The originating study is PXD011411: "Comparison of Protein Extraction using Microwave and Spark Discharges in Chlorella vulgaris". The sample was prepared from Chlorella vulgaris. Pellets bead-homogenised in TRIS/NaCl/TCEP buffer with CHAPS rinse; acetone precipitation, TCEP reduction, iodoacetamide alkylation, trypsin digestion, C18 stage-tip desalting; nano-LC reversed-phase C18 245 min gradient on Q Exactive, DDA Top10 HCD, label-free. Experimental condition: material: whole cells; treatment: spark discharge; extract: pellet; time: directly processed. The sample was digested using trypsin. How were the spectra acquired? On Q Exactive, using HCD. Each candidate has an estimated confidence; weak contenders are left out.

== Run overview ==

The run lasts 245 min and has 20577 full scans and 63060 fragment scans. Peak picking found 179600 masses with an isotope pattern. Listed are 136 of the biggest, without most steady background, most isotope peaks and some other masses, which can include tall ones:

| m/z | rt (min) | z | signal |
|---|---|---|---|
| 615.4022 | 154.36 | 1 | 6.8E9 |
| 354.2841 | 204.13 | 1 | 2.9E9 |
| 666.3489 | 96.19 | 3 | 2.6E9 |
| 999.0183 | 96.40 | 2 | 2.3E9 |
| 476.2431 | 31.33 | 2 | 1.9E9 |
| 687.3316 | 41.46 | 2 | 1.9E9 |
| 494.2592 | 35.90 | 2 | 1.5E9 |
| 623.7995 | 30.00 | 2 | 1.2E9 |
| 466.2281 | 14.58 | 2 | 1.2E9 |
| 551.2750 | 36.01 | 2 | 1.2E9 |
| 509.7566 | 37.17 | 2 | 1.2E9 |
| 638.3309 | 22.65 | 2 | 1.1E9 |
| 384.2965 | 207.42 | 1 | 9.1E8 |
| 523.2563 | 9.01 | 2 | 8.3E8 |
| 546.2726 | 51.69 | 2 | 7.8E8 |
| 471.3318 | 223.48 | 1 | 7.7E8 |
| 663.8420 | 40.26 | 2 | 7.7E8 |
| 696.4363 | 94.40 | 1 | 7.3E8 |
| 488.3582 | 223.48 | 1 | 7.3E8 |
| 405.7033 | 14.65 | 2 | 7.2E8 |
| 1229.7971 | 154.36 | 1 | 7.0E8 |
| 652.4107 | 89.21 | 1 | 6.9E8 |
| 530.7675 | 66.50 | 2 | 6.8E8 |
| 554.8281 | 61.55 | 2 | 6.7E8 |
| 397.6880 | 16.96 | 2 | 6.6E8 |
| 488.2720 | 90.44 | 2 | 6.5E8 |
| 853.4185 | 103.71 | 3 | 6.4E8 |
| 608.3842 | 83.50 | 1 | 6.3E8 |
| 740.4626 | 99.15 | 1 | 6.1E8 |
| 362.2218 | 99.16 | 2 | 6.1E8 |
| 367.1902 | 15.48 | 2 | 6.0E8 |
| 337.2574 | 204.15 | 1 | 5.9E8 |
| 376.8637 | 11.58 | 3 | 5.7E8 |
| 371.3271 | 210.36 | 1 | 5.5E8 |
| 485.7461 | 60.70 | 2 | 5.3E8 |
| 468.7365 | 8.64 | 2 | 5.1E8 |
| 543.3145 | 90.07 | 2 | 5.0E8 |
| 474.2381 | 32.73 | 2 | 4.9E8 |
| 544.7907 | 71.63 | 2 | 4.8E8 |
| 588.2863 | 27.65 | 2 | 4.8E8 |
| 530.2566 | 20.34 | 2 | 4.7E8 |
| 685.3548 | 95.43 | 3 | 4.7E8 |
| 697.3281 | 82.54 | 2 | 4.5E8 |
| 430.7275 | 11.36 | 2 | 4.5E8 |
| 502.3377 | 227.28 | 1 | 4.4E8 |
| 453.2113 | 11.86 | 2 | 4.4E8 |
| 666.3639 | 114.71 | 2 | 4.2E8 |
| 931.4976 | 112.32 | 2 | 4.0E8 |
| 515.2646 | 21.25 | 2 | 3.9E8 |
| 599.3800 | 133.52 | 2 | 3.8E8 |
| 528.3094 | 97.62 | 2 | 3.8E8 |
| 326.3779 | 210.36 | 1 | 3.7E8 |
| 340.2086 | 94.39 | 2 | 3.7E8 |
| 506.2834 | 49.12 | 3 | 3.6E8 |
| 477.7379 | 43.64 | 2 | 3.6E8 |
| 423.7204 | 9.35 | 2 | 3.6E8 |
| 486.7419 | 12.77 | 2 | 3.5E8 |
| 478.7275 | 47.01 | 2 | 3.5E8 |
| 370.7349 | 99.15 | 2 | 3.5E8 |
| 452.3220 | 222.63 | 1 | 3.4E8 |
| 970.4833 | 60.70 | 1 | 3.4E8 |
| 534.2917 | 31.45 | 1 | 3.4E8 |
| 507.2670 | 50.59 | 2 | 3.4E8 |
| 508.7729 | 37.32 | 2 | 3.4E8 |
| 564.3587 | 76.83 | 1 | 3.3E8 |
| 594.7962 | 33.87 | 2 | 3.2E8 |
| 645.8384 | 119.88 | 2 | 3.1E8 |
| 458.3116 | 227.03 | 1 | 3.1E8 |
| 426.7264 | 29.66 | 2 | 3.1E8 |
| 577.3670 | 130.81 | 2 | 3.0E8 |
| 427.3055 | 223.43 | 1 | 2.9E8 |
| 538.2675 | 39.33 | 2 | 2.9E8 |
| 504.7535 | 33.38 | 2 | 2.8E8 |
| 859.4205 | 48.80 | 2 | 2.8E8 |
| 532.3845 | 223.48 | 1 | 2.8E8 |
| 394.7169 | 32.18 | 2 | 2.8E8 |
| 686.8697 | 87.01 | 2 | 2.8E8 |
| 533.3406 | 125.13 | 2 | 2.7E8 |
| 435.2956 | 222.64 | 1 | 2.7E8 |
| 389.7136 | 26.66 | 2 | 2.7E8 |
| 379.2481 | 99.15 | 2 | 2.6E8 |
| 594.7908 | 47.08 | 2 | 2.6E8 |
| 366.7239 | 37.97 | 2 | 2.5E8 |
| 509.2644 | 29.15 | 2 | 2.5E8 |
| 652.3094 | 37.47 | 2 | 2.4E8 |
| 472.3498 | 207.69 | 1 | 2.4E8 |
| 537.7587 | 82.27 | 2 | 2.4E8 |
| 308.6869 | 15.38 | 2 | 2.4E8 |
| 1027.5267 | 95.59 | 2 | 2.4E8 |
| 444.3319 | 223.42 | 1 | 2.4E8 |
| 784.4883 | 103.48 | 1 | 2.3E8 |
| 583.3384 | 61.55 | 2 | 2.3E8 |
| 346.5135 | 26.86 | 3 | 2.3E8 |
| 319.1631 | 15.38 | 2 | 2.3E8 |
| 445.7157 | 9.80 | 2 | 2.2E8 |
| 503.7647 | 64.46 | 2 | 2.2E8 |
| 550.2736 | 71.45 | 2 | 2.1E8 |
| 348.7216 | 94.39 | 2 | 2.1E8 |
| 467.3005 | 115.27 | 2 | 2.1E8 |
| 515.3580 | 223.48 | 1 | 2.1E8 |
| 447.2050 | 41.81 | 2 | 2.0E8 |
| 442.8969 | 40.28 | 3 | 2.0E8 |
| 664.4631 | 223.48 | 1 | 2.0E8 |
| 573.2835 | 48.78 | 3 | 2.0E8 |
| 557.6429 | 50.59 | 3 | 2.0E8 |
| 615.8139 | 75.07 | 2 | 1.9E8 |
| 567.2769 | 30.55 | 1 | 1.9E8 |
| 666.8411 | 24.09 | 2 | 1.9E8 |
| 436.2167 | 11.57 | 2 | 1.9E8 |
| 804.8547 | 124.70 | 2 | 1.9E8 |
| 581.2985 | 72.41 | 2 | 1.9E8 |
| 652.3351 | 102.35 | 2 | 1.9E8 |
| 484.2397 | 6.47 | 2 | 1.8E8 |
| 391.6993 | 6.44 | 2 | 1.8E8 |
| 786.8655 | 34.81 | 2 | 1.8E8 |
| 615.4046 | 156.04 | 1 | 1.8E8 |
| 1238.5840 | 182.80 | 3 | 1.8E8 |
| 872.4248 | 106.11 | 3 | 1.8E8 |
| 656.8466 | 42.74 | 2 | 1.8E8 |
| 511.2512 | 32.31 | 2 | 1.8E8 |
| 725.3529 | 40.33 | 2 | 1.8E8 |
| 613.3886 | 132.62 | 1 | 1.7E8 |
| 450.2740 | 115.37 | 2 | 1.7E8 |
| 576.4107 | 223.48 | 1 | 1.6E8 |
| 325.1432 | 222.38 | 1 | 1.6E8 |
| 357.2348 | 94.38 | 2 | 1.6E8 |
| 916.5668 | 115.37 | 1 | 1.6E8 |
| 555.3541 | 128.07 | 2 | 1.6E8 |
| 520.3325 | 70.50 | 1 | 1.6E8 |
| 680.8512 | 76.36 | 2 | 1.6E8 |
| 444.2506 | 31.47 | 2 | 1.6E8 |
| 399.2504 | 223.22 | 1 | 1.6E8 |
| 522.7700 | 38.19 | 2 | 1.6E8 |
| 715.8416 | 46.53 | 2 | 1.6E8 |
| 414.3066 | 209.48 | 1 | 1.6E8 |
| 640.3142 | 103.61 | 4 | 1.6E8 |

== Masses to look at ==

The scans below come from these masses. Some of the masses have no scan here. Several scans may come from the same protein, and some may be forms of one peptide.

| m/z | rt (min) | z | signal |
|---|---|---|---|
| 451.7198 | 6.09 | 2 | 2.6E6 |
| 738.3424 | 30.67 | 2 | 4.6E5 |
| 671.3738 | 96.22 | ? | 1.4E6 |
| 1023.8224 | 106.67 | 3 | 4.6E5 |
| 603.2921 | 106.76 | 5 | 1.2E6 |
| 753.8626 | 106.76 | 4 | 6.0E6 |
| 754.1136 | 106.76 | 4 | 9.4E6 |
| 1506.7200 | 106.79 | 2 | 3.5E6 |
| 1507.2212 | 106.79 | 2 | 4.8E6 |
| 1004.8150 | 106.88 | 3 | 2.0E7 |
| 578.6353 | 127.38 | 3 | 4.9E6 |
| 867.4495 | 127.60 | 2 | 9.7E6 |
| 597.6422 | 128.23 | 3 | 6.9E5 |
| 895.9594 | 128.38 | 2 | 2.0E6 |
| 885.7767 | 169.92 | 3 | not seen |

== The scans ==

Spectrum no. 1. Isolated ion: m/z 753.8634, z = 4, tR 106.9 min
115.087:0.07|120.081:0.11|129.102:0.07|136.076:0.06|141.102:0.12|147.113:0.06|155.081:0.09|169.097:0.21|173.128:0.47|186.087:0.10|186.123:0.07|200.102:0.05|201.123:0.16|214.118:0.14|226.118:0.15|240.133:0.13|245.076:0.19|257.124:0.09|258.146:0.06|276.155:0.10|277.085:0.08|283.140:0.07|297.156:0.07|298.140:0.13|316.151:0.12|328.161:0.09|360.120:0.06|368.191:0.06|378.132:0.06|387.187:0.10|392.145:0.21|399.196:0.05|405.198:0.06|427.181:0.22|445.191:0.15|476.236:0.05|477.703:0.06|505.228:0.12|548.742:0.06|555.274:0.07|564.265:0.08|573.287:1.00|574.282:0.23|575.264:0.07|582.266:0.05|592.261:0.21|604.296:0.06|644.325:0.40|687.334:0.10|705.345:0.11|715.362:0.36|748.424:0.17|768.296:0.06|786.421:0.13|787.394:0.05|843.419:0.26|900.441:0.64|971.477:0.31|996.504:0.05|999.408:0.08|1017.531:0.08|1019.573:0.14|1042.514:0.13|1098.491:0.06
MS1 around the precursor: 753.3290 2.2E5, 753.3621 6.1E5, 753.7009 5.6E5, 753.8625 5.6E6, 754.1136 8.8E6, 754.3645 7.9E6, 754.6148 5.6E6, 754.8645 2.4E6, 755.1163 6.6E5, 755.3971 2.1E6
Proposed peptide: SIDEFIVNVGSGGGGGGGGGAGPAAAGGAAAPAEEK
Confidence: 90%
Protein: 60S acidic ribosomal protein P1 (D9Q98_010069, A0A9D4YWB2)
Ions assigned:
* 573.287 = y5
* 900.441 = y10
* 173.128 = a2
* 644.325 = y6
* 715.362 = y7
* 971.477 = y11
* 843.419 = y9
* 427.181 = b4-H2O
* 592.261 = b5
* 392.145 = int DEF
* 169.097 = int PA
* 245.076 = int DE
* 201.123 = b2
* 226.118 = int AGP
* 445.191 = b4
* 214.118 = int VN
* 1042.514 = y12
* 298.140 = b3-H2O
* 240.133 = int PAA
* 141.102 = int PA-CO
* 316.151 = b3
* 505.228 = int IDEF
* 705.345 = b6
* 120.081 = imm(F)
* 276.155 = y2
* 687.334 = b6-H2O
* 186.087 = int GGA
* 387.187 = y3-H2O
* 155.081 = int GP
* 257.124 = int AAGG
* 564.265 = a5
* 1017.531 = b9
* 283.140 = int GAGP
* 186.123 = int VN-CO
* 129.102 = y1-H2O
* 297.156 = int AGPA
* 555.274 = y5-H2O
* 258.146 = y2-H2O
* 147.113 = y1
* 368.191 = int PAAAG
* 405.198 = y3
* 200.102 = int AAG
* 476.236 = y4

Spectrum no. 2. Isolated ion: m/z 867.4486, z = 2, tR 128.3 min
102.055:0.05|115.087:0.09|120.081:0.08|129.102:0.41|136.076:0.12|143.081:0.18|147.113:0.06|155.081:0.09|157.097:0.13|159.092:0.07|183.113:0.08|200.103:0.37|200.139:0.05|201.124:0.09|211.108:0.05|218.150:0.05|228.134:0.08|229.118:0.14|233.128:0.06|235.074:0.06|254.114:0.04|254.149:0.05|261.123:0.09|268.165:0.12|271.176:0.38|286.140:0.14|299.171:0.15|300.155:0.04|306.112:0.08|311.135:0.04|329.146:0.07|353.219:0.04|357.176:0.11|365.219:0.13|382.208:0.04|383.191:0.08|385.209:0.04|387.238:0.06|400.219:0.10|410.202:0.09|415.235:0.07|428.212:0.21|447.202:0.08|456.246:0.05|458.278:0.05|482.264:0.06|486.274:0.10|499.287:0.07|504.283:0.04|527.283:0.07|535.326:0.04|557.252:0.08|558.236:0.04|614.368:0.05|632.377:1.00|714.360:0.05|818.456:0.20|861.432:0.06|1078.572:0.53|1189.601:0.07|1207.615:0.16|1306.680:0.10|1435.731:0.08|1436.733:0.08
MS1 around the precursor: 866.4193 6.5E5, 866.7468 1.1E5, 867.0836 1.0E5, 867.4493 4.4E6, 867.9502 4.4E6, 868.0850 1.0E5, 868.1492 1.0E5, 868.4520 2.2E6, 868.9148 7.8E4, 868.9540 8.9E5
Proposed peptide: AAGVEVEPYWPGLFAK
Confidence: 99%
Protein: 60S acidic ribosomal protein P1 (D9Q98_010069, A0A9D4YWB2)
Ions assigned:
* 632.377 = y6
* 1078.572 = y9
* 129.102 = y1-H2O
* 271.176 = a4
* 200.103 = b3
* 428.212 = b5
* 818.456 = y7
* 143.081 = b2
* 1207.615 = y10
* 299.171 = b4
* 286.140 = int GVE
* 229.118 = int VE
* 157.097 = int GV
* 365.219 = y3
* 136.076 = imm(Y)
* 268.165 = int PGL
* 357.176 = int AGVE
* 400.219 = a5
* 1306.680 = y11
* 486.274 = int PGLFA
* 201.124 = y2-NH3
* 115.087 = a2
* 410.202 = b5-H2O
* 155.081 = int PG
* 261.123 = int PY
* 1436.733 = y12 13C
* 228.134 = int AGV
* 447.202 = int PYW
* 1435.731 = y12
* 120.081 = imm(F)
* 415.235 = int PGLF
* 499.287 = a6
* 527.283 = b6
* 1189.601 = y10-H2O
* 159.092 = imm(W)
* 147.113 = y1
* 233.128 = int PY-CO
* 211.108 = int VE-H2O
* 102.055 = imm(E)
* 218.150 = y2
* 714.360 = int PYWPGL
* 200.139 = y2-H2O
* 535.326 = y5
* 385.209 = int GVEV

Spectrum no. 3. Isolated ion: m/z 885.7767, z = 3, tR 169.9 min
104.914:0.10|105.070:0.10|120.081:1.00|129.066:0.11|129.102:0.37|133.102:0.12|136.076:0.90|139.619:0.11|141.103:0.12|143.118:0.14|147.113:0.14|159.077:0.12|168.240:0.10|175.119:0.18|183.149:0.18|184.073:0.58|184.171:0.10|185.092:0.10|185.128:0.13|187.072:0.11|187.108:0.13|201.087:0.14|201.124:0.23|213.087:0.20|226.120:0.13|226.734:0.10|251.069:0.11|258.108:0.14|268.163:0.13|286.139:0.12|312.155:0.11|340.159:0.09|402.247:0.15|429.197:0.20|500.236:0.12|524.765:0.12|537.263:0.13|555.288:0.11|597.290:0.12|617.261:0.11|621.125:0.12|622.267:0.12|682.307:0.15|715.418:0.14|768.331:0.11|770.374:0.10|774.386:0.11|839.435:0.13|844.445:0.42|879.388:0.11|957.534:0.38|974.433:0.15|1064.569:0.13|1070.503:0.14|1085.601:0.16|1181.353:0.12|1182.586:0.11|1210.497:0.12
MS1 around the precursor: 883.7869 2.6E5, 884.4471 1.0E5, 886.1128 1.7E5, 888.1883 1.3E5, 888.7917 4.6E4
Proposed peptide: ADLEAQSAAVQDLEQQLEALENLR picked at isotope +1
Confidence: 30%
Other possibilities: ADLEAQSAAVQ[Deamidated]DLEQQLEALENLR (25%); ADLEAQ[Deamidated]SAAVQDLEQQLEALENLR (15%); ADLEAQSAAVQDLEQ[Deamidated]QLEALENLR (15%)
Either deamidation, or the instrument picked a heavier isotope.
Protein: Uncharacterized protein (D9Q98_009736, A0A9D4TEY1)
Ions assigned (top candidate):
* 844.445 = y7
* 957.534 = y8
* 429.197 = b4
* 175.119 = y1
* 1085.601 = y9
* 402.247 = y3
* 715.418 = y6
* 159.077 = a2
* 500.236 = b5
* 187.072 = b2

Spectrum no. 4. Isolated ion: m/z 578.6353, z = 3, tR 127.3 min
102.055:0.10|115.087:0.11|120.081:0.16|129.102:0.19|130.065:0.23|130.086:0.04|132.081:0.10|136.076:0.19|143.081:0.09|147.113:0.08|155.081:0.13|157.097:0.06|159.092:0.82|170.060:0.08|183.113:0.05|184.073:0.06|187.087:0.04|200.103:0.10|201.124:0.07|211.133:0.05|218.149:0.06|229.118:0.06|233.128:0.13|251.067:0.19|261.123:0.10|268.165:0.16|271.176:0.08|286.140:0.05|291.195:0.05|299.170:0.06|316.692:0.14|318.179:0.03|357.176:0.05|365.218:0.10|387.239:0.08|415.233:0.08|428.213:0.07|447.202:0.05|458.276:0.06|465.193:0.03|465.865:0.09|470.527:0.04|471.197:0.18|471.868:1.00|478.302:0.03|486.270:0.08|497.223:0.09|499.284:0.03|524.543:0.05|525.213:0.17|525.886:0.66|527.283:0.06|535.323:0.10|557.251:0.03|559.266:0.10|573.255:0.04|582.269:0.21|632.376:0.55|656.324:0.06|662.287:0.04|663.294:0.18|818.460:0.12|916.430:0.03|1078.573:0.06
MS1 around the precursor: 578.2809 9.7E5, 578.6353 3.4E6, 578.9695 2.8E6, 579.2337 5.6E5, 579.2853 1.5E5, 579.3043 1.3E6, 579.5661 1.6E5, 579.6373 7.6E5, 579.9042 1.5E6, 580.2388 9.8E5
The same neutral mass as scan 2, in a different charge state. Shared peaks include scan 2's b6, y1, y2, y3, y5, y6, y7 and y9.
Proposed peptide: AAGVEVEPYWPGLFAK
Confidence: 99%
Protein: 60S acidic ribosomal protein P1 (D9Q98_010069, A0A9D4YWB2)
Ions assigned:
* 159.092 = imm(W)
* 632.376 = y6
* 136.076 = imm(Y)
* 129.102 = y1-H2O
* 120.081 = imm(F)
* 268.165 = y5++
* 316.692 = y6++
* 818.460 = y7
* 115.087 = a2
* 535.323 = y5
* 102.055 = imm(E)
* 365.218 = y3
* 200.103 = b3
* 143.081 = b2
* 147.113 = y1
* 415.233 = int PGLF
* 271.176 = a4
* 486.270 = int PGLFA
* 428.213 = b5
* 201.124 = y2-NH3
* 218.149 = y2
* 656.324 = b7
* 299.170 = b4
* 527.283 = b6
* 1078.573 = y9
* 286.140 = int GVE
* 447.202 = int PYW
* 357.176 = int AGVE
* 183.113 = y3++
* 130.086 = y1-NH3
* 478.302 = y4
* 318.179 = int GLF
* 499.284 = a6

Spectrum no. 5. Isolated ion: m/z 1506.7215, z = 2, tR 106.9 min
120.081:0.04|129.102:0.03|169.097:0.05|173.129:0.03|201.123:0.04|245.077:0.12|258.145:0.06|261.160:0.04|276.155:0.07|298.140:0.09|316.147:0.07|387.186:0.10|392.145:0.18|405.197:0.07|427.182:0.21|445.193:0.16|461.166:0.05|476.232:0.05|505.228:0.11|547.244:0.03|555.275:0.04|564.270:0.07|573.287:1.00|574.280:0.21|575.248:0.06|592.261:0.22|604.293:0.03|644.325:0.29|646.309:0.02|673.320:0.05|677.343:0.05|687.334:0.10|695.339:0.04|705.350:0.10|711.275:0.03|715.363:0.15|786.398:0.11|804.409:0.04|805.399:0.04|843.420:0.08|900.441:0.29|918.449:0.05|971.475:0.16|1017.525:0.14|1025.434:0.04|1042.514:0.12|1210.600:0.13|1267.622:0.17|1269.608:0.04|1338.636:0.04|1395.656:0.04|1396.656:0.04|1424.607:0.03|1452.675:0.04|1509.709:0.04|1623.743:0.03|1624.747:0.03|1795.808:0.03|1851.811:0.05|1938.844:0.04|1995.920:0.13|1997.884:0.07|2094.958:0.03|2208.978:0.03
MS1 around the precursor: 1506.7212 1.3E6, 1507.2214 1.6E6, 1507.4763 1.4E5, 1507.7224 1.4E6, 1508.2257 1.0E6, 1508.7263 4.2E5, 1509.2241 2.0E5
The same neutral mass as scan 1, in a different charge state and at about the same time. The peaks in common include scan 1's y4, y5, y6, y7, y9, y10, y11 and y12.
Proposed peptide: SIDEFIVNVGSGGGGGGGGGAGPAAAGGAAAPAEEK
Confidence: 99%
Protein: 60S acidic ribosomal protein P1 (D9Q98_010069, A0A9D4YWB2)
Ions assigned:
* 573.287 = y5
* 644.325 = y6
* 900.441 = y10
* 592.261 = b5
* 427.182 = b4-H2O
* 392.145 = int DEF
* 1267.622 = y15
* 445.193 = b4
* 971.475 = y11
* 715.363 = y7
* 1017.525 = b9
* 1995.920 = y27
* 1210.600 = y14
* 1042.514 = y12
* 245.077 = int DE
* 505.228 = int IDEF
* 786.398 = y8
* 705.350 = b6
* 387.186 = y3-H2O
* 687.334 = b6-H2O
* 298.140 = b3-H2O
* 843.420 = y9
* 316.147 = b3
* 405.197 = y3
* 276.155 = y2
* 258.145 = y2-H2O
* 476.232 = y4
* 918.449 = b8
* 169.097 = int PA
* 804.409 = b7
* 120.081 = imm(F)
* 555.275 = y5-H2O
* 201.123 = b2
* 1509.709 = y19
* 261.160 = int FI
* 2094.958 = y28
* 129.102 = y1-H2O
* 1624.747 = y21 13C
* 173.129 = a2
* 1623.743 = y21

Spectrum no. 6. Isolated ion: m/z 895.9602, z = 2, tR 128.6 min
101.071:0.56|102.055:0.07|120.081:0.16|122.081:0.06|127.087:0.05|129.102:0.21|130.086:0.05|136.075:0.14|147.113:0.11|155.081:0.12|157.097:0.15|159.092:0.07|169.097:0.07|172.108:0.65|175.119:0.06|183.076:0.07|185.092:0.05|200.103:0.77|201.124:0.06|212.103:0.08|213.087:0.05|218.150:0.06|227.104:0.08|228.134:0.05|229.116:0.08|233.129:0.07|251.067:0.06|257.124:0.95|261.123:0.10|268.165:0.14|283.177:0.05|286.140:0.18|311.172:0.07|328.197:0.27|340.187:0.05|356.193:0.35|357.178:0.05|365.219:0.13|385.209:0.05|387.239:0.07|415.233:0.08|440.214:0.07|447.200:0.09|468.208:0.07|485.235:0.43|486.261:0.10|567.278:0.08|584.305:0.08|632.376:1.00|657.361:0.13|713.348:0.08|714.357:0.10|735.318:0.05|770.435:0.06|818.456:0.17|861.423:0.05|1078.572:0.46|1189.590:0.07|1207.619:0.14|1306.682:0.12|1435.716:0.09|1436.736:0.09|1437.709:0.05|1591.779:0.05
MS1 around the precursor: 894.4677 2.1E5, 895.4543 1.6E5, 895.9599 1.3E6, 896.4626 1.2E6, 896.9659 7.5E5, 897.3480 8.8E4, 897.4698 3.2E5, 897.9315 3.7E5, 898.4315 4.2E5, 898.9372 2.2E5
Compared with scan 4, this peptide measures about 57.02 Da heavier. Recurring here: that scan's y1, y2, y3, y6, y7 and y9. Shifted by that mass: scan 4's b2 to 200.103, b3 to 257.124, b4 to 356.193, b5 to 485.235, b6 to 584.305.
Proposed peptide: [Carbamidomethyl]-AAGVEVEPYWPGLFAK
Confidence: 70%
Other possibilities: another sequence or form (30%)
Protein: 60S acidic ribosomal protein P1 (D9Q98_010069, A0A9D4YWB2), if the peptide is right
Ions assigned:
* 632.376 = y6
* 257.124 = b3
* 200.103 = b2
* 172.108 = a2
* 101.071 = a1
* 1078.572 = y9
* 485.235 = b5
* 356.193 = b4
* 328.197 = a4
* 129.102 = y1-H2O
* 286.140 = int GVE
* 818.456 = y7
* 120.081 = imm(F)
* 157.097 = int GV
* 1207.619 = y10
* 136.075 = imm(Y)
* 268.165 = int PGL
* 365.219 = y3
* 1306.682 = y11
* 155.081 = int PG
* 147.113 = y1
* 714.357 = int PYWPGL
* 261.123 = int PY
* 447.200 = int PYW
* 1435.716 = y12
* 584.305 = b6
* 415.233 = int PGLF
* 713.348 = b7
* 229.116 = int VE
* 227.104 = int EP
* 159.092 = imm(W)
* 102.055 = imm(E)
* 233.129 = int PY-CO
* 218.150 = y2
* 201.124 = y2-NH3
* 357.178 = int AGVE
* 127.087 = int PG-CO
* 385.209 = int GVEV
* 228.134 = int AGV
* 130.086 = y1-NH3

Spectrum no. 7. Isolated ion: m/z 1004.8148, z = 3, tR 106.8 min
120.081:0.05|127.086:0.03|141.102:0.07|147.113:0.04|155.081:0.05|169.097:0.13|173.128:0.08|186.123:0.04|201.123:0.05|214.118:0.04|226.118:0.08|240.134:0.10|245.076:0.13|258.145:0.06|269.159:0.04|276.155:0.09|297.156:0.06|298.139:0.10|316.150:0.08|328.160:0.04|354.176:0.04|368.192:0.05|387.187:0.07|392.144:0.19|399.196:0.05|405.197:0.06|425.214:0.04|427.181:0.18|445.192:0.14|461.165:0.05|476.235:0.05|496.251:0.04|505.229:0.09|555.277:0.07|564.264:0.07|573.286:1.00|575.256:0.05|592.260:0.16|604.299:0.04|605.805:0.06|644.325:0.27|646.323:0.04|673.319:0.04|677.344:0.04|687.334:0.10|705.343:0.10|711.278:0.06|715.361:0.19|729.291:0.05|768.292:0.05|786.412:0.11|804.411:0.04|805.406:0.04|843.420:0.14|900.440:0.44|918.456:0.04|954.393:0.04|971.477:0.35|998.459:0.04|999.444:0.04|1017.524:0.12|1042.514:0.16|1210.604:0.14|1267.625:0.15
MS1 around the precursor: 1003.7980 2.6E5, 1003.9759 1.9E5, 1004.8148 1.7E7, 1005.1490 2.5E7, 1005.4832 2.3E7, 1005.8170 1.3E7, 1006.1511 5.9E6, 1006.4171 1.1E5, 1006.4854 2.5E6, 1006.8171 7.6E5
The same neutral mass as scan 1, at another charge and at about the same time. Recurring here: scan 1's y4, y5, y6, y7, y9, y10, y11 and y12.
Proposed peptide: SIDEFIVNVGSGGGGGGGGGAGPAAAGGAAAPAEEK
Confidence: 99%
Protein: 60S acidic ribosomal protein P1 (D9Q98_010069, A0A9D4YWB2)
Ions assigned:
* 573.286 = y5
* 900.440 = y10
* 971.477 = y11
* 644.325 = y6
* 392.144 = int DEF
* 715.361 = y7
* 427.181 = b4-H2O
* 1042.514 = y12
* 592.260 = b5
* 1267.625 = y15
* 843.420 = y9
* 1210.604 = y14
* 445.192 = b4
* 245.076 = int DE
* 169.097 = int PA
* 1017.524 = b9
* 687.334 = b6-H2O
* 705.343 = b6
* 240.134 = int PAA
* 298.139 = b3-H2O
* 276.155 = y2
* 505.229 = int IDEF
* 316.150 = b3
* 173.128 = a2
* 226.118 = int AGP
* 387.187 = y3-H2O
* 141.102 = int PA-CO
* 564.264 = a5
* 555.277 = y5-H2O
* 405.197 = y3
* 605.805 = y14++
* 258.145 = y2-H2O
* 297.156 = int AGPA
* 155.081 = int GP
* 120.081 = imm(F)
* 476.235 = y4
* 201.123 = b2
* 368.192 = int PAAAG
* 186.123 = int VN-CO
* 998.459 = y27++
* 214.118 = int VN
* 677.344 = a6
* 804.411 = b7
* 147.113 = y1
* 425.214 = int PAAAGG
* 918.456 = b8
* 127.086 = int GP-CO

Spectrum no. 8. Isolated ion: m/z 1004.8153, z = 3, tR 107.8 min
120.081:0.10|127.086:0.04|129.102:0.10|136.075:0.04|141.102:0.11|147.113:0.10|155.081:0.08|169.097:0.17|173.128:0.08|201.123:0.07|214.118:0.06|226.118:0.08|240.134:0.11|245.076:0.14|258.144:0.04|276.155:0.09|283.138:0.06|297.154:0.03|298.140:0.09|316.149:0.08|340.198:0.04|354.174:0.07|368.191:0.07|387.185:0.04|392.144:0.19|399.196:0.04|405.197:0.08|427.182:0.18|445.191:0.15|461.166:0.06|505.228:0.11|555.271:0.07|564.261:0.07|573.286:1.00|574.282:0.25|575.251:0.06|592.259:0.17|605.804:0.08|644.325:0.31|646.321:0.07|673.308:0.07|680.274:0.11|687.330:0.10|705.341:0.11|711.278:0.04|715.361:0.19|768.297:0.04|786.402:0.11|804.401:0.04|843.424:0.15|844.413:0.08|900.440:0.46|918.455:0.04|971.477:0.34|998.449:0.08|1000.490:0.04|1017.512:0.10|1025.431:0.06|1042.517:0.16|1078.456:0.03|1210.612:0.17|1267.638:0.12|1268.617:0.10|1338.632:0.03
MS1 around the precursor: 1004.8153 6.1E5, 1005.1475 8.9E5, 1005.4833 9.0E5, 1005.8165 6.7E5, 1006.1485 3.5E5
Same neutral mass as scan 1, in a different charge state. Shared peaks include that scan's y3, y5, y6, y7, y9, y10, y11 and y12.
Proposed peptide: SIDEFIVNVGSGGGGGGGGGAGPAAAGGAAAPAEEK
Confidence: 99%
Protein: 60S acidic ribosomal protein P1 (D9Q98_010069, A0A9D4YWB2)
Ions assigned:
* 573.286 = y5
* 900.440 = y10
* 971.477 = y11
* 644.325 = y6
* 392.144 = int DEF
* 715.361 = y7
* 427.182 = b4-H2O
* 169.097 = int PA
* 1210.612 = y14
* 592.259 = b5
* 1042.517 = y12
* 843.424 = y9
* 445.191 = b4
* 245.076 = int DE
* 1267.638 = y15
* 141.102 = int PA-CO
* 240.134 = int PAA
* 786.402 = y8
* 705.341 = b6
* 505.228 = int IDEF
* 687.330 = b6-H2O
* 120.081 = imm(F)
* 129.102 = y1-H2O
* 1017.512 = b9
* 147.113 = y1
* 298.140 = b3-H2O
* 276.155 = y2
* 998.449 = y27++
* 226.118 = int AGP
* 173.128 = a2
* 316.149 = b3
* 605.804 = y14++
* 405.197 = y3
* 155.081 = int GP
* 555.271 = y5-H2O
* 564.261 = a5
* 368.191 = int PAAAG
* 201.123 = b2
* 283.138 = int GAGP
* 214.118 = int VN
* 387.185 = y3-H2O
* 258.144 = y2-H2O
* 1000.490 = b9-NH3
* 127.086 = int GP-CO
* 918.455 = b8
* 297.154 = int AGPA

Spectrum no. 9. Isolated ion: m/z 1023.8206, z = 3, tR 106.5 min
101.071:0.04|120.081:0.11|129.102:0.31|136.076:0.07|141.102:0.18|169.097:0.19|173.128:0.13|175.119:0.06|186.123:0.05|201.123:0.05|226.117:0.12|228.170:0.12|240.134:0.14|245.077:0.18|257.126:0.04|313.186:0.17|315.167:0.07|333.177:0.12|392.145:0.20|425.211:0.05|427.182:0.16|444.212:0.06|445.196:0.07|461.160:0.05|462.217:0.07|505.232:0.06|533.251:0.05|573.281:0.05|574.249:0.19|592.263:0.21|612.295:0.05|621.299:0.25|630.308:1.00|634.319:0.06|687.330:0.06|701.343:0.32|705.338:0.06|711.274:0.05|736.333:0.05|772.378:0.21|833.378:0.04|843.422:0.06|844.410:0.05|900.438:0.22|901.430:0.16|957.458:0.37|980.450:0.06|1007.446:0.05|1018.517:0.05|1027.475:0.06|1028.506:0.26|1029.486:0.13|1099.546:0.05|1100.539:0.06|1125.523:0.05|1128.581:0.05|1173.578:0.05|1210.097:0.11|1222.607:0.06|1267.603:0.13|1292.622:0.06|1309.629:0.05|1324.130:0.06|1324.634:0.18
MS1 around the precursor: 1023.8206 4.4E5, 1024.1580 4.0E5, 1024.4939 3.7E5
Proposed peptide: SIDEFIVNVGSGGGGGGGGGAGPAAAGGAAAPAEE[Carbamidomethyl]K
Confidence: 40%
Other possibilities: another sequence or form (60%)
Protein: 60S acidic ribosomal protein P1 (D9Q98_010069, A0A9D4YWB2), if the peptide is right
Ions assigned:
* 630.308 = y5
* 957.458 = y10
* 701.343 = y6
* 129.102 = y1-H2O
* 1028.506 = y11
* 900.438 = y9
* 772.378 = y7
* 592.263 = b5
* 392.145 = int DEF
* 574.249 = b5-H2O
* 169.097 = int PA
* 1324.634 = y15
* 141.102 = int PA-CO
* 245.077 = int DE
* 313.186 = int VNV
* 427.182 = b4-H2O
* 901.430 = b8-NH3
* 240.134 = int PAA
* 1267.603 = y14
* 173.128 = a2
* 226.117 = int AGP
* 333.177 = y2
* 120.081 = imm(F)
* 445.196 = b4
* 315.167 = y2-H2O
* 462.217 = y3
* 843.422 = y8
* 687.330 = b6-H2O
* 444.212 = y3-H2O
* 705.338 = b6
* 634.319 = y14++
* 1099.546 = y12
* 201.123 = b2
* 533.251 = y4
* 425.211 = int PAAAGG
* 612.295 = y5-H2O
* 257.126 = int AAGG

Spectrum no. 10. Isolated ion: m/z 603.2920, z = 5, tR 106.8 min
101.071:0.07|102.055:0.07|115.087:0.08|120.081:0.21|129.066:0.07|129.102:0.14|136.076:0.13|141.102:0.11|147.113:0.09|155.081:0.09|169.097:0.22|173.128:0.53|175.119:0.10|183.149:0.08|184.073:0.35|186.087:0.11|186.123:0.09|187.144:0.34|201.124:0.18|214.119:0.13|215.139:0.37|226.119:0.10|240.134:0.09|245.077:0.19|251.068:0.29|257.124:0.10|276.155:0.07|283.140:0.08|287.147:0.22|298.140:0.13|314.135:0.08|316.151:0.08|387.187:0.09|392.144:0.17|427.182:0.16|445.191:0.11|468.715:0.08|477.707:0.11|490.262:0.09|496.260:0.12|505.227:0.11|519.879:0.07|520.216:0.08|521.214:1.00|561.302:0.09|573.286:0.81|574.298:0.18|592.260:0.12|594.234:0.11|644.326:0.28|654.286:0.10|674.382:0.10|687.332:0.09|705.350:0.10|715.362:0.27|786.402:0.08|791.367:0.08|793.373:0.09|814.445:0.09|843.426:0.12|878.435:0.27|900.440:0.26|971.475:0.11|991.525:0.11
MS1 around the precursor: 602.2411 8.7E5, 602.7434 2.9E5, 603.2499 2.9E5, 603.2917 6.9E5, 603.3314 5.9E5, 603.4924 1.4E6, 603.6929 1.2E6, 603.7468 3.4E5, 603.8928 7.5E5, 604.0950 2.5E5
Same neutral mass as scan 8, at another charge. Shared peaks include that scan's y2, y5, y6, y7, y8, y9, y10 and y11.
Proposed peptide: SIDEFIVNVGSGGGGGGGGGAGPAAAGGAAAPAEEK
Confidence: 90%
Protein: 60S acidic ribosomal protein P1 (D9Q98_010069, A0A9D4YWB2)
Ions assigned:
* 573.286 = y5
* 173.128 = a2
* 644.326 = y6
* 715.362 = y7
* 900.440 = y10
* 287.147 = y5++
* 120.081 = imm(F)
* 201.124 = b2
* 392.144 = int DEF
* 427.182 = b4-H2O
* 129.102 = y1-H2O
* 214.119 = int AAA
* 298.140 = b3-H2O
* 843.426 = y9
* 592.260 = b5
* 445.191 = b4
* 186.087 = int GGA
* 505.227 = int IDEF
* 971.475 = y11
* 705.350 = b6
* 226.119 = int AGP
* 257.124 = int AAGG
* 687.332 = b6-H2O
* 147.113 = y1
* 387.187 = y3-H2O
* 240.134 = int PAA
* 316.151 = b3
* 283.140 = int GAGP
* 786.402 = y8
* 102.055 = imm(E)
* 276.155 = y2
Likely also present: TLIGM[Oxidation]LASLDR [z=2] - y1 175.119, b2 215.139, y4 490.262, y5 561.302, y6 674.382, y8 878.435, y9 991.525

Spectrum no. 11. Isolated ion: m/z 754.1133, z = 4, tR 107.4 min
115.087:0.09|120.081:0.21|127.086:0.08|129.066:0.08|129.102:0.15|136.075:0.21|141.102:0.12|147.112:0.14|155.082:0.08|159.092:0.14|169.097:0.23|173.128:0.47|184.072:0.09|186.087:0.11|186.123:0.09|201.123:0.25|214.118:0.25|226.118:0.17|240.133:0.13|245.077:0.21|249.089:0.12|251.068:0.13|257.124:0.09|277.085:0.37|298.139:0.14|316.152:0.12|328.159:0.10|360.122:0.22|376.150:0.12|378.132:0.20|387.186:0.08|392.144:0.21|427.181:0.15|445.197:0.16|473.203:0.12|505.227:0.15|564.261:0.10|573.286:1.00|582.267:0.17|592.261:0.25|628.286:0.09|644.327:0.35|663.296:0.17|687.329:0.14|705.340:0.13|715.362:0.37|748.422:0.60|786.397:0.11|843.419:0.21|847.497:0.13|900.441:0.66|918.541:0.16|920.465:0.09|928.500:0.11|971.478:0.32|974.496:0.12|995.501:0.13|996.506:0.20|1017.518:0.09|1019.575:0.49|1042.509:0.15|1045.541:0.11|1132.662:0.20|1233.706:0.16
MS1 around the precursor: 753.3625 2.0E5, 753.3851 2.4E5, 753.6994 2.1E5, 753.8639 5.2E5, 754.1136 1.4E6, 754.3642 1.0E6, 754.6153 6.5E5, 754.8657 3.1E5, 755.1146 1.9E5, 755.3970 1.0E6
Proposed peptide: SIDEFIVNVGSGGGGGGGGGAGPAAAGGAAAPAEEK picked at isotope +1
Confidence: 90%
Protein: 60S acidic ribosomal protein P1 (D9Q98_010069, A0A9D4YWB2)
Ions assigned:
* 573.286 = y5
* 900.441 = y10
* 173.128 = a2
* 715.362 = y7
* 644.327 = y6
* 971.478 = y11
* 201.123 = b2
* 592.261 = b5
* 214.118 = int VN
* 169.097 = int PA
* 245.077 = int DE
* 120.081 = imm(F)
* 843.419 = y9
* 392.144 = int DEF
* 226.118 = int AGP
* 445.197 = b4
* 1042.509 = y12
* 129.102 = y1-H2O
* 427.181 = b4-H2O
* 505.227 = int IDEF
* 147.112 = y1
* 298.139 = b3-H2O
* 687.329 = b6-H2O
* 705.340 = b6
* 240.133 = int PAA
* 316.152 = b3
* 141.102 = int PA-CO
* 786.397 = y8
* 186.087 = int GGA
* 1017.518 = b9
* 186.123 = int VN-CO
* 257.124 = int AAGG
* 387.186 = y3-H2O
* 127.086 = int GP-CO
* 155.082 = int GP
* 129.066 = int GA

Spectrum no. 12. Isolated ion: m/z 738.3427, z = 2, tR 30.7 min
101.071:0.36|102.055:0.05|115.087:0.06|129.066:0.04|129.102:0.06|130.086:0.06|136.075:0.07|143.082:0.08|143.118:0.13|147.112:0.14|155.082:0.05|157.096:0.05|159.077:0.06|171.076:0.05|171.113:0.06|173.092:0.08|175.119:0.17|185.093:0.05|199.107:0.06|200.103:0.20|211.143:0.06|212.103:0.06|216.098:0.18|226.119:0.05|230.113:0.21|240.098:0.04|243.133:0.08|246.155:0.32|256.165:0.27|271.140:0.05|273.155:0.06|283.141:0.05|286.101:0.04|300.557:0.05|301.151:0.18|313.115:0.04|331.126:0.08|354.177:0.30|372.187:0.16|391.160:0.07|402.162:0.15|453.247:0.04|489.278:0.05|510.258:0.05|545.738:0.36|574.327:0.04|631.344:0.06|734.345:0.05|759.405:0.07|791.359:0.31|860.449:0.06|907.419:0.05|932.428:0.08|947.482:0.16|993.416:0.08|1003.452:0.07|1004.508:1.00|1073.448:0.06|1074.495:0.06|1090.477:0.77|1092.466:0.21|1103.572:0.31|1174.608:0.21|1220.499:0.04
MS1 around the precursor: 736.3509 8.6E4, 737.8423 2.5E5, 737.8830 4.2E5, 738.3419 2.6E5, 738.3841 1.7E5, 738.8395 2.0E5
Proposed peptide: AALEPSDGGGGTTDAR picked at isotope +1
Confidence: 99%
Protein: Uncharacterized protein (D9Q98_009736, A0A9D4TEY1)
Ions assigned:
* 1090.477 = y12
* 545.738 = y12++
* 246.155 = y2
* 791.359 = y9
* 256.165 = b3
* 216.098 = int GGT
* 175.119 = y1
* 993.416 = y11
* 143.082 = b2
* 1073.448 = y12-NH3
* 115.087 = a2
* 734.345 = y8
* 102.055 = imm(E)

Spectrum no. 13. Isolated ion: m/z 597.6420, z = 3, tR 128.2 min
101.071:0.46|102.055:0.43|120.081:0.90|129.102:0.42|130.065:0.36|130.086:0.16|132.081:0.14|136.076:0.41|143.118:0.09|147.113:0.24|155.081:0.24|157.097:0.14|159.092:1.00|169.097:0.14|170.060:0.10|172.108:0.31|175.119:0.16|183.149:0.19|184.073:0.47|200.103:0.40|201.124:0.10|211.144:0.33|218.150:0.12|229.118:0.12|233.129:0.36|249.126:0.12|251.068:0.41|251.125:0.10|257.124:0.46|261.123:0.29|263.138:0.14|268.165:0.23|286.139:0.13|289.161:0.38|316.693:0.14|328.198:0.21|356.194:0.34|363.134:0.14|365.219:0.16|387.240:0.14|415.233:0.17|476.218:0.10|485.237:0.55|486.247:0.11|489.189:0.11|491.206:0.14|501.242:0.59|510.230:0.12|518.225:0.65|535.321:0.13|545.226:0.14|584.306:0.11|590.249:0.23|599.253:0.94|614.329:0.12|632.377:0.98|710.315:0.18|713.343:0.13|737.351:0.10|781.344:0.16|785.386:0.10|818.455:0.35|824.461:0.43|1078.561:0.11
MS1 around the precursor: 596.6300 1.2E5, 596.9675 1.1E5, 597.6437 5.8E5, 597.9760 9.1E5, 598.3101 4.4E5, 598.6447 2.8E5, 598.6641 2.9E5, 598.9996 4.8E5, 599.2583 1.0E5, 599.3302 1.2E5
Relative to scan 4, the neutral mass is about 57.02 Da heavier. The peaks in common include that scan's y2, y3, y5, y5++, y6, y6++, y7 and y9. Shifted by that mass: scan 4's b2 to 200.103, b3 to 257.124, b4 to 356.194, b5 to 485.237, b6 to 584.306.
Proposed peptide: [Carbamidomethyl]-AAGVEVEPYWPGLFAK
Confidence: 75%
Other possibilities: another sequence or form (25%)
Protein: 60S acidic ribosomal protein P1 (D9Q98_010069, A0A9D4YWB2), if the peptide is right
Ions assigned:
* 159.092 = imm(W)
* 632.377 = y6
* 120.081 = imm(F)
* 485.237 = b5
* 257.124 = b3
* 101.071 = a1
* 102.055 = imm(E)
* 129.102 = y1-H2O
* 136.076 = imm(Y)
* 200.103 = b2
* 233.129 = int PY-CO
* 818.455 = y7
* 356.194 = b4
* 172.108 = a2
* 261.123 = int PY
* 147.113 = y1
* 155.081 = int PG
* 268.165 = y5++
* 328.198 = a4
* 415.233 = int PGLF
* 130.086 = y1-NH3
* 365.219 = y3
* 157.097 = int GV
* 316.693 = y6++
* 713.343 = b7
* 535.321 = y5
* 286.139 = int GVE
* 218.150 = y2
* 229.118 = int VE
* 1078.561 = y9
* 584.306 = b6
* 201.124 = y2-NH3

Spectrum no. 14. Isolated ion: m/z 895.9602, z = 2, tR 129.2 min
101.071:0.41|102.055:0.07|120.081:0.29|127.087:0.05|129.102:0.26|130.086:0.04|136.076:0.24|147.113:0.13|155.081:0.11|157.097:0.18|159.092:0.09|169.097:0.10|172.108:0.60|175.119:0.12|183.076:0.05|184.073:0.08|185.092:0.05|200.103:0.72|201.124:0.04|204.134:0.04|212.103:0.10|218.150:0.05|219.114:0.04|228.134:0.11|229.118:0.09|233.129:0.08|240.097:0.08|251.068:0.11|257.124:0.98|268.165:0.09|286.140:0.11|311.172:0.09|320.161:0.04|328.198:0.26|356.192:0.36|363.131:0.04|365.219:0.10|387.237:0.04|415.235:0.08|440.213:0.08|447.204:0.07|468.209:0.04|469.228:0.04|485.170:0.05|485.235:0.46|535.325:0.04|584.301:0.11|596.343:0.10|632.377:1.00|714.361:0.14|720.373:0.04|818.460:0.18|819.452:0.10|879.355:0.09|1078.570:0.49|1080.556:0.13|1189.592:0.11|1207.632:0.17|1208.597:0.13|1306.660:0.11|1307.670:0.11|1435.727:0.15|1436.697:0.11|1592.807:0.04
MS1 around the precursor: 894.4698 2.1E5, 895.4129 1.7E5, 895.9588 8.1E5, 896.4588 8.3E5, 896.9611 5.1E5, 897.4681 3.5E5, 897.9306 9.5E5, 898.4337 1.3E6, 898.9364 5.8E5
Relative to scan 4, the neutral mass is about 57.02 Da heavier. Recurring here: scan 4's y1, y2, y3, y5, y6, y7 and y9. Shifted by that mass: scan 4's b2 to 200.103, b3 to 257.124, b4 to 356.192, b5 to 485.235, b6 to 584.301.
Proposed peptide: [Carbamidomethyl]-AAGVEVEPYWPGLFAK
Confidence: 75%
Other possibilities: another sequence or form (25%)
Protein: 60S acidic ribosomal protein P1 (D9Q98_010069, A0A9D4YWB2), if the peptide is right
Ions assigned:
* 632.377 = y6
* 257.124 = b3
* 200.103 = b2
* 172.108 = a2
* 1078.570 = y9
* 485.235 = b5
* 101.071 = a1
* 356.192 = b4
* 120.081 = imm(F)
* 328.198 = a4
* 129.102 = y1-H2O
* 136.076 = imm(Y)
* 157.097 = int GV
* 818.460 = y7
* 1435.727 = y12
* 714.361 = int PYWPGL
* 147.113 = y1
* 155.081 = int PG
* 286.140 = int GVE
* 228.134 = int AGV
* 584.301 = b6
* 365.219 = y3
* 229.118 = int VE
* 159.092 = imm(W)
* 268.165 = int PGL
* 415.235 = int PGLF
* 447.204 = int PYW
* 102.055 = imm(E)
* 218.150 = y2
* 127.087 = int PG-CO
* 535.325 = y5
* 219.114 = int FA
* 201.124 = y2-NH3
* 130.086 = y1-NH3

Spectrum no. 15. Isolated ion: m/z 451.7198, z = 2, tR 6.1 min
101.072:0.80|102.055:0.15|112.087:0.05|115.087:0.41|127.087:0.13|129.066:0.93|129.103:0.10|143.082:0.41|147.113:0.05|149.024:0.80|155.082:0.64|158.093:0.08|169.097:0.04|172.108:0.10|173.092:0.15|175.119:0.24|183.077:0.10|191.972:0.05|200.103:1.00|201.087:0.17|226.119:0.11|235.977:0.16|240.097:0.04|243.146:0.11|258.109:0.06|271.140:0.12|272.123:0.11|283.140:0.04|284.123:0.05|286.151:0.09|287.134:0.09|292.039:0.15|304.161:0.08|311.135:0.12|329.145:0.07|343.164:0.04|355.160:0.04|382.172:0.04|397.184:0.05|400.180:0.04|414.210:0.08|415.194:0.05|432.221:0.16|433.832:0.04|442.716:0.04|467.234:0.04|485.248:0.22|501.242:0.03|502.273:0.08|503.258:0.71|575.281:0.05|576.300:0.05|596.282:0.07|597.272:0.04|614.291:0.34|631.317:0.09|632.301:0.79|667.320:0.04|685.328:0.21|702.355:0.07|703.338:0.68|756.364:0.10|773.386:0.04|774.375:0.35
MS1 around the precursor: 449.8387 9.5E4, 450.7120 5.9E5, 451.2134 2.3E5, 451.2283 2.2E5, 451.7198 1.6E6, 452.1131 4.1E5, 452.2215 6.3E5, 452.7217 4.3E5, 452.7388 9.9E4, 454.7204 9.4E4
Proposed peptide: QAAEADAAR
Confidence: 99%
Protein: Uncharacterized protein (D9Q98_009736, A0A9D4TEY1)
Ions assigned:
* 200.103 = b2
* 101.072 = a1
* 632.301 = y6
* 503.258 = y5
* 703.338 = y7
* 115.087 = int AA-CO
* 143.082 = int AA
* 774.375 = y8
* 614.291 = y6-H2O
* 175.119 = y1
* 485.248 = y5-H2O
* 685.328 = y7-H2O
* 201.087 = int AE
* 432.221 = y4
* 173.092 = int AE-CO
* 102.055 = imm(E)
* 271.140 = b3
* 243.146 = a3
* 272.123 = int AAE
* 172.108 = a2
* 756.364 = y8-H2O
* 183.077 = b2-NH3
* 414.210 = y4-H2O
* 158.093 = y1-NH3
* 329.145 = int ADAA
* 258.109 = int ADA
* 415.194 = y4-NH3
* 112.087 = imm(R-NH3)
* 400.180 = b4
* 382.172 = b4-H2O
* 442.716 = p-H2O++
* 343.164 = y7-H2O++

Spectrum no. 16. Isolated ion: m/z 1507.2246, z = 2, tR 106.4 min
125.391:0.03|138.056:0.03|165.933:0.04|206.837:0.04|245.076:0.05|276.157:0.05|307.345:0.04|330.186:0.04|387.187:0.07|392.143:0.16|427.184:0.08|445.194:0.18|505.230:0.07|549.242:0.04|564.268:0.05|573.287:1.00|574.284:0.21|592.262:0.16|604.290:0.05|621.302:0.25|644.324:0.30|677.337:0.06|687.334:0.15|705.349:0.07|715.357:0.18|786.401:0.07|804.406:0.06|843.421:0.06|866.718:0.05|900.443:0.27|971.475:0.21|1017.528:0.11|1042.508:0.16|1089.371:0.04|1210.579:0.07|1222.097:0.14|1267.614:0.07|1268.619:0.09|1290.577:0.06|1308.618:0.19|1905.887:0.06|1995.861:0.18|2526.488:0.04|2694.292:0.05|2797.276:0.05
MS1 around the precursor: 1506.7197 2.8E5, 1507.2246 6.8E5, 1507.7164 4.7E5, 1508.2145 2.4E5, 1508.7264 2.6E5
Proposed peptide: SIDEFIVNVGSGGGGGGGGGAGPAAAGGAAAPAEEK picked at isotope +1
Confidence: 90%
Protein: 60S acidic ribosomal protein P1 (D9Q98_010069, A0A9D4YWB2)
Ions assigned:
* 573.287 = y5
* 644.324 = y6
* 900.443 = y10
* 971.475 = y11
* 715.357 = y7
* 445.194 = b4
* 592.262 = b5
* 392.143 = int DEF
* 1042.508 = y12
* 687.334 = b6-H2O
* 1017.528 = b9
* 1268.619 = y15 13C
* 427.184 = b4-H2O
* 1267.614 = y15
* 786.401 = y8
* 705.349 = b6
* 505.230 = int IDEF
* 387.187 = y3-H2O
* 843.421 = y9
* 804.406 = b7
* 245.076 = int DE
* 564.268 = a5
* 276.157 = y2

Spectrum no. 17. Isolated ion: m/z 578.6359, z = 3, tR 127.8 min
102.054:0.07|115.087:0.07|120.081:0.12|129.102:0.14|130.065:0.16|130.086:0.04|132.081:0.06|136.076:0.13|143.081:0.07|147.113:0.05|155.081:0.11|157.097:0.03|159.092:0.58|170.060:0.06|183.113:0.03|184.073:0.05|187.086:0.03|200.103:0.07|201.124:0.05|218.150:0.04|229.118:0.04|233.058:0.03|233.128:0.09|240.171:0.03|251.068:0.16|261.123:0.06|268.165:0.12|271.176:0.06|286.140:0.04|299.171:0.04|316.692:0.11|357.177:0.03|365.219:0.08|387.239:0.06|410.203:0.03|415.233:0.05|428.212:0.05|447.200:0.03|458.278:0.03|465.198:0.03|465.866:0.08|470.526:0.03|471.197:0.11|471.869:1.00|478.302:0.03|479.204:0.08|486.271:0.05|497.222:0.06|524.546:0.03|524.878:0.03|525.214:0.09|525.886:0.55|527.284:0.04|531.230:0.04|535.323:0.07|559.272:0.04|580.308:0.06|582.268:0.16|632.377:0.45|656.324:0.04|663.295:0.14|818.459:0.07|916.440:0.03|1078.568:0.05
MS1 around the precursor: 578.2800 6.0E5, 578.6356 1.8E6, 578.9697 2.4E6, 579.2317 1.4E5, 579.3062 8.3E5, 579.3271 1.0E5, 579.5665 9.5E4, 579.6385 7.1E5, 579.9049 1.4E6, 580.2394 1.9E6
Same precursor as scan 4. The peaks in common include scan 4's y3++, y4, y5, y5++, y6, y6++, y7 and y9.
Proposed peptide: AAGVEVEPYWPGLFAK
Confidence: 99%
Protein: 60S acidic ribosomal protein P1 (D9Q98_010069, A0A9D4YWB2)
Ions assigned:
* 159.092 = imm(W)
* 632.377 = y6
* 129.102 = y1-H2O
* 136.076 = imm(Y)
* 268.165 = y5++
* 120.081 = imm(F)
* 316.692 = y6++
* 365.219 = y3
* 535.323 = y5
* 115.087 = a2
* 818.459 = y7
* 143.081 = b2
* 102.054 = imm(E)
* 200.103 = b3
* 271.176 = a4
* 486.271 = int PGLFA
* 428.212 = b5
* 201.124 = y2-NH3
* 415.233 = int PGLF
* 147.113 = y1
* 1078.568 = y9
* 218.150 = y2
* 286.140 = int GVE
* 299.171 = b4
* 130.086 = y1-NH3
* 656.324 = b7
* 527.284 = b6
* 357.177 = int AGVE
* 916.440 = b9
* 410.203 = b5-H2O
* 447.200 = int PYW
* 183.113 = y3++
* 478.302 = y4

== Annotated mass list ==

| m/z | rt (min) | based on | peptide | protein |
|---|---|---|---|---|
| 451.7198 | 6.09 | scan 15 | QAAEADAAR | Uncharacterized protein (A0A9D4TEY1) |
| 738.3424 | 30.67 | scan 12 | AALEPSDGGGGTTDAR picked at isotope +1 | Uncharacterized protein (A0A9D4TEY1) |
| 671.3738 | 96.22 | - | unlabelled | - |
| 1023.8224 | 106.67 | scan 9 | SIDEFIVNVGSGGGGGGGGGAGPAAAGGAAAPAEE[Carbamidomethyl]K (only a guess) | 60S acidic ribosomal protein P1 (A0A9D4YWB2), if the peptide is right |
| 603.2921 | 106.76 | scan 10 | SIDEFIVNVGSGGGGGGGGGAGPAAAGGAAAPAEEK | 60S acidic ribosomal protein P1 (A0A9D4YWB2) |
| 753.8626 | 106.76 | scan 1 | SIDEFIVNVGSGGGGGGGGGAGPAAAGGAAAPAEEK | 60S acidic ribosomal protein P1 (A0A9D4YWB2) |
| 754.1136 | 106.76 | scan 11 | SIDEFIVNVGSGGGGGGGGGAGPAAAGGAAAPAEEK picked at isotope +1 | 60S acidic ribosomal protein P1 (A0A9D4YWB2) |
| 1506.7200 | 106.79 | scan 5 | SIDEFIVNVGSGGGGGGGGGAGPAAAGGAAAPAEEK | 60S acidic ribosomal protein P1 (A0A9D4YWB2) |
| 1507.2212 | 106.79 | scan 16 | SIDEFIVNVGSGGGGGGGGGAGPAAAGGAAAPAEEK picked at isotope +1 | 60S acidic ribosomal protein P1 (A0A9D4YWB2) |
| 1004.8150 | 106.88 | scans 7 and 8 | SIDEFIVNVGSGGGGGGGGGAGPAAAGGAAAPAEEK | 60S acidic ribosomal protein P1 (A0A9D4YWB2) |
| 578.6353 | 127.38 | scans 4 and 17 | AAGVEVEPYWPGLFAK | 60S acidic ribosomal protein P1 (A0A9D4YWB2) |
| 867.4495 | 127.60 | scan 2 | AAGVEVEPYWPGLFAK | 60S acidic ribosomal protein P1 (A0A9D4YWB2) |
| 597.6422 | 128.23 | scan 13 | [Carbamidomethyl]-AAGVEVEPYWPGLFAK (uncertain) | 60S acidic ribosomal protein P1 (A0A9D4YWB2), if the peptide is right |
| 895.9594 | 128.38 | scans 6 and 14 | [Carbamidomethyl]-AAGVEVEPYWPGLFAK (uncertain) | 60S acidic ribosomal protein P1 (A0A9D4YWB2), if the peptide is right |
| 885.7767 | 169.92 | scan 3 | ADLEAQSAAVQDLEQQLEALENLR picked at isotope +1 (uncertain) | Uncharacterized protein (A0A9D4TEY1) |

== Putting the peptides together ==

- Scans 1, 2, 4, 5, 7, 8, 10, 11, 16 and 17: 2 peptides of 60S acidic ribosomal protein P1 (D9Q98_010069, A0A9D4YWB2). These scans cover residues 33-48 and 54-89 of its 108 residues. Scans 6, 9, 13 and 14 may belong here too.
- Scans 3, 12 and 15: 3 peptides of Uncharacterized protein (D9Q98_009736, A0A9D4TEY1). These scans cover residues 92-115, 720-735 and 805-813 of its 835 residues.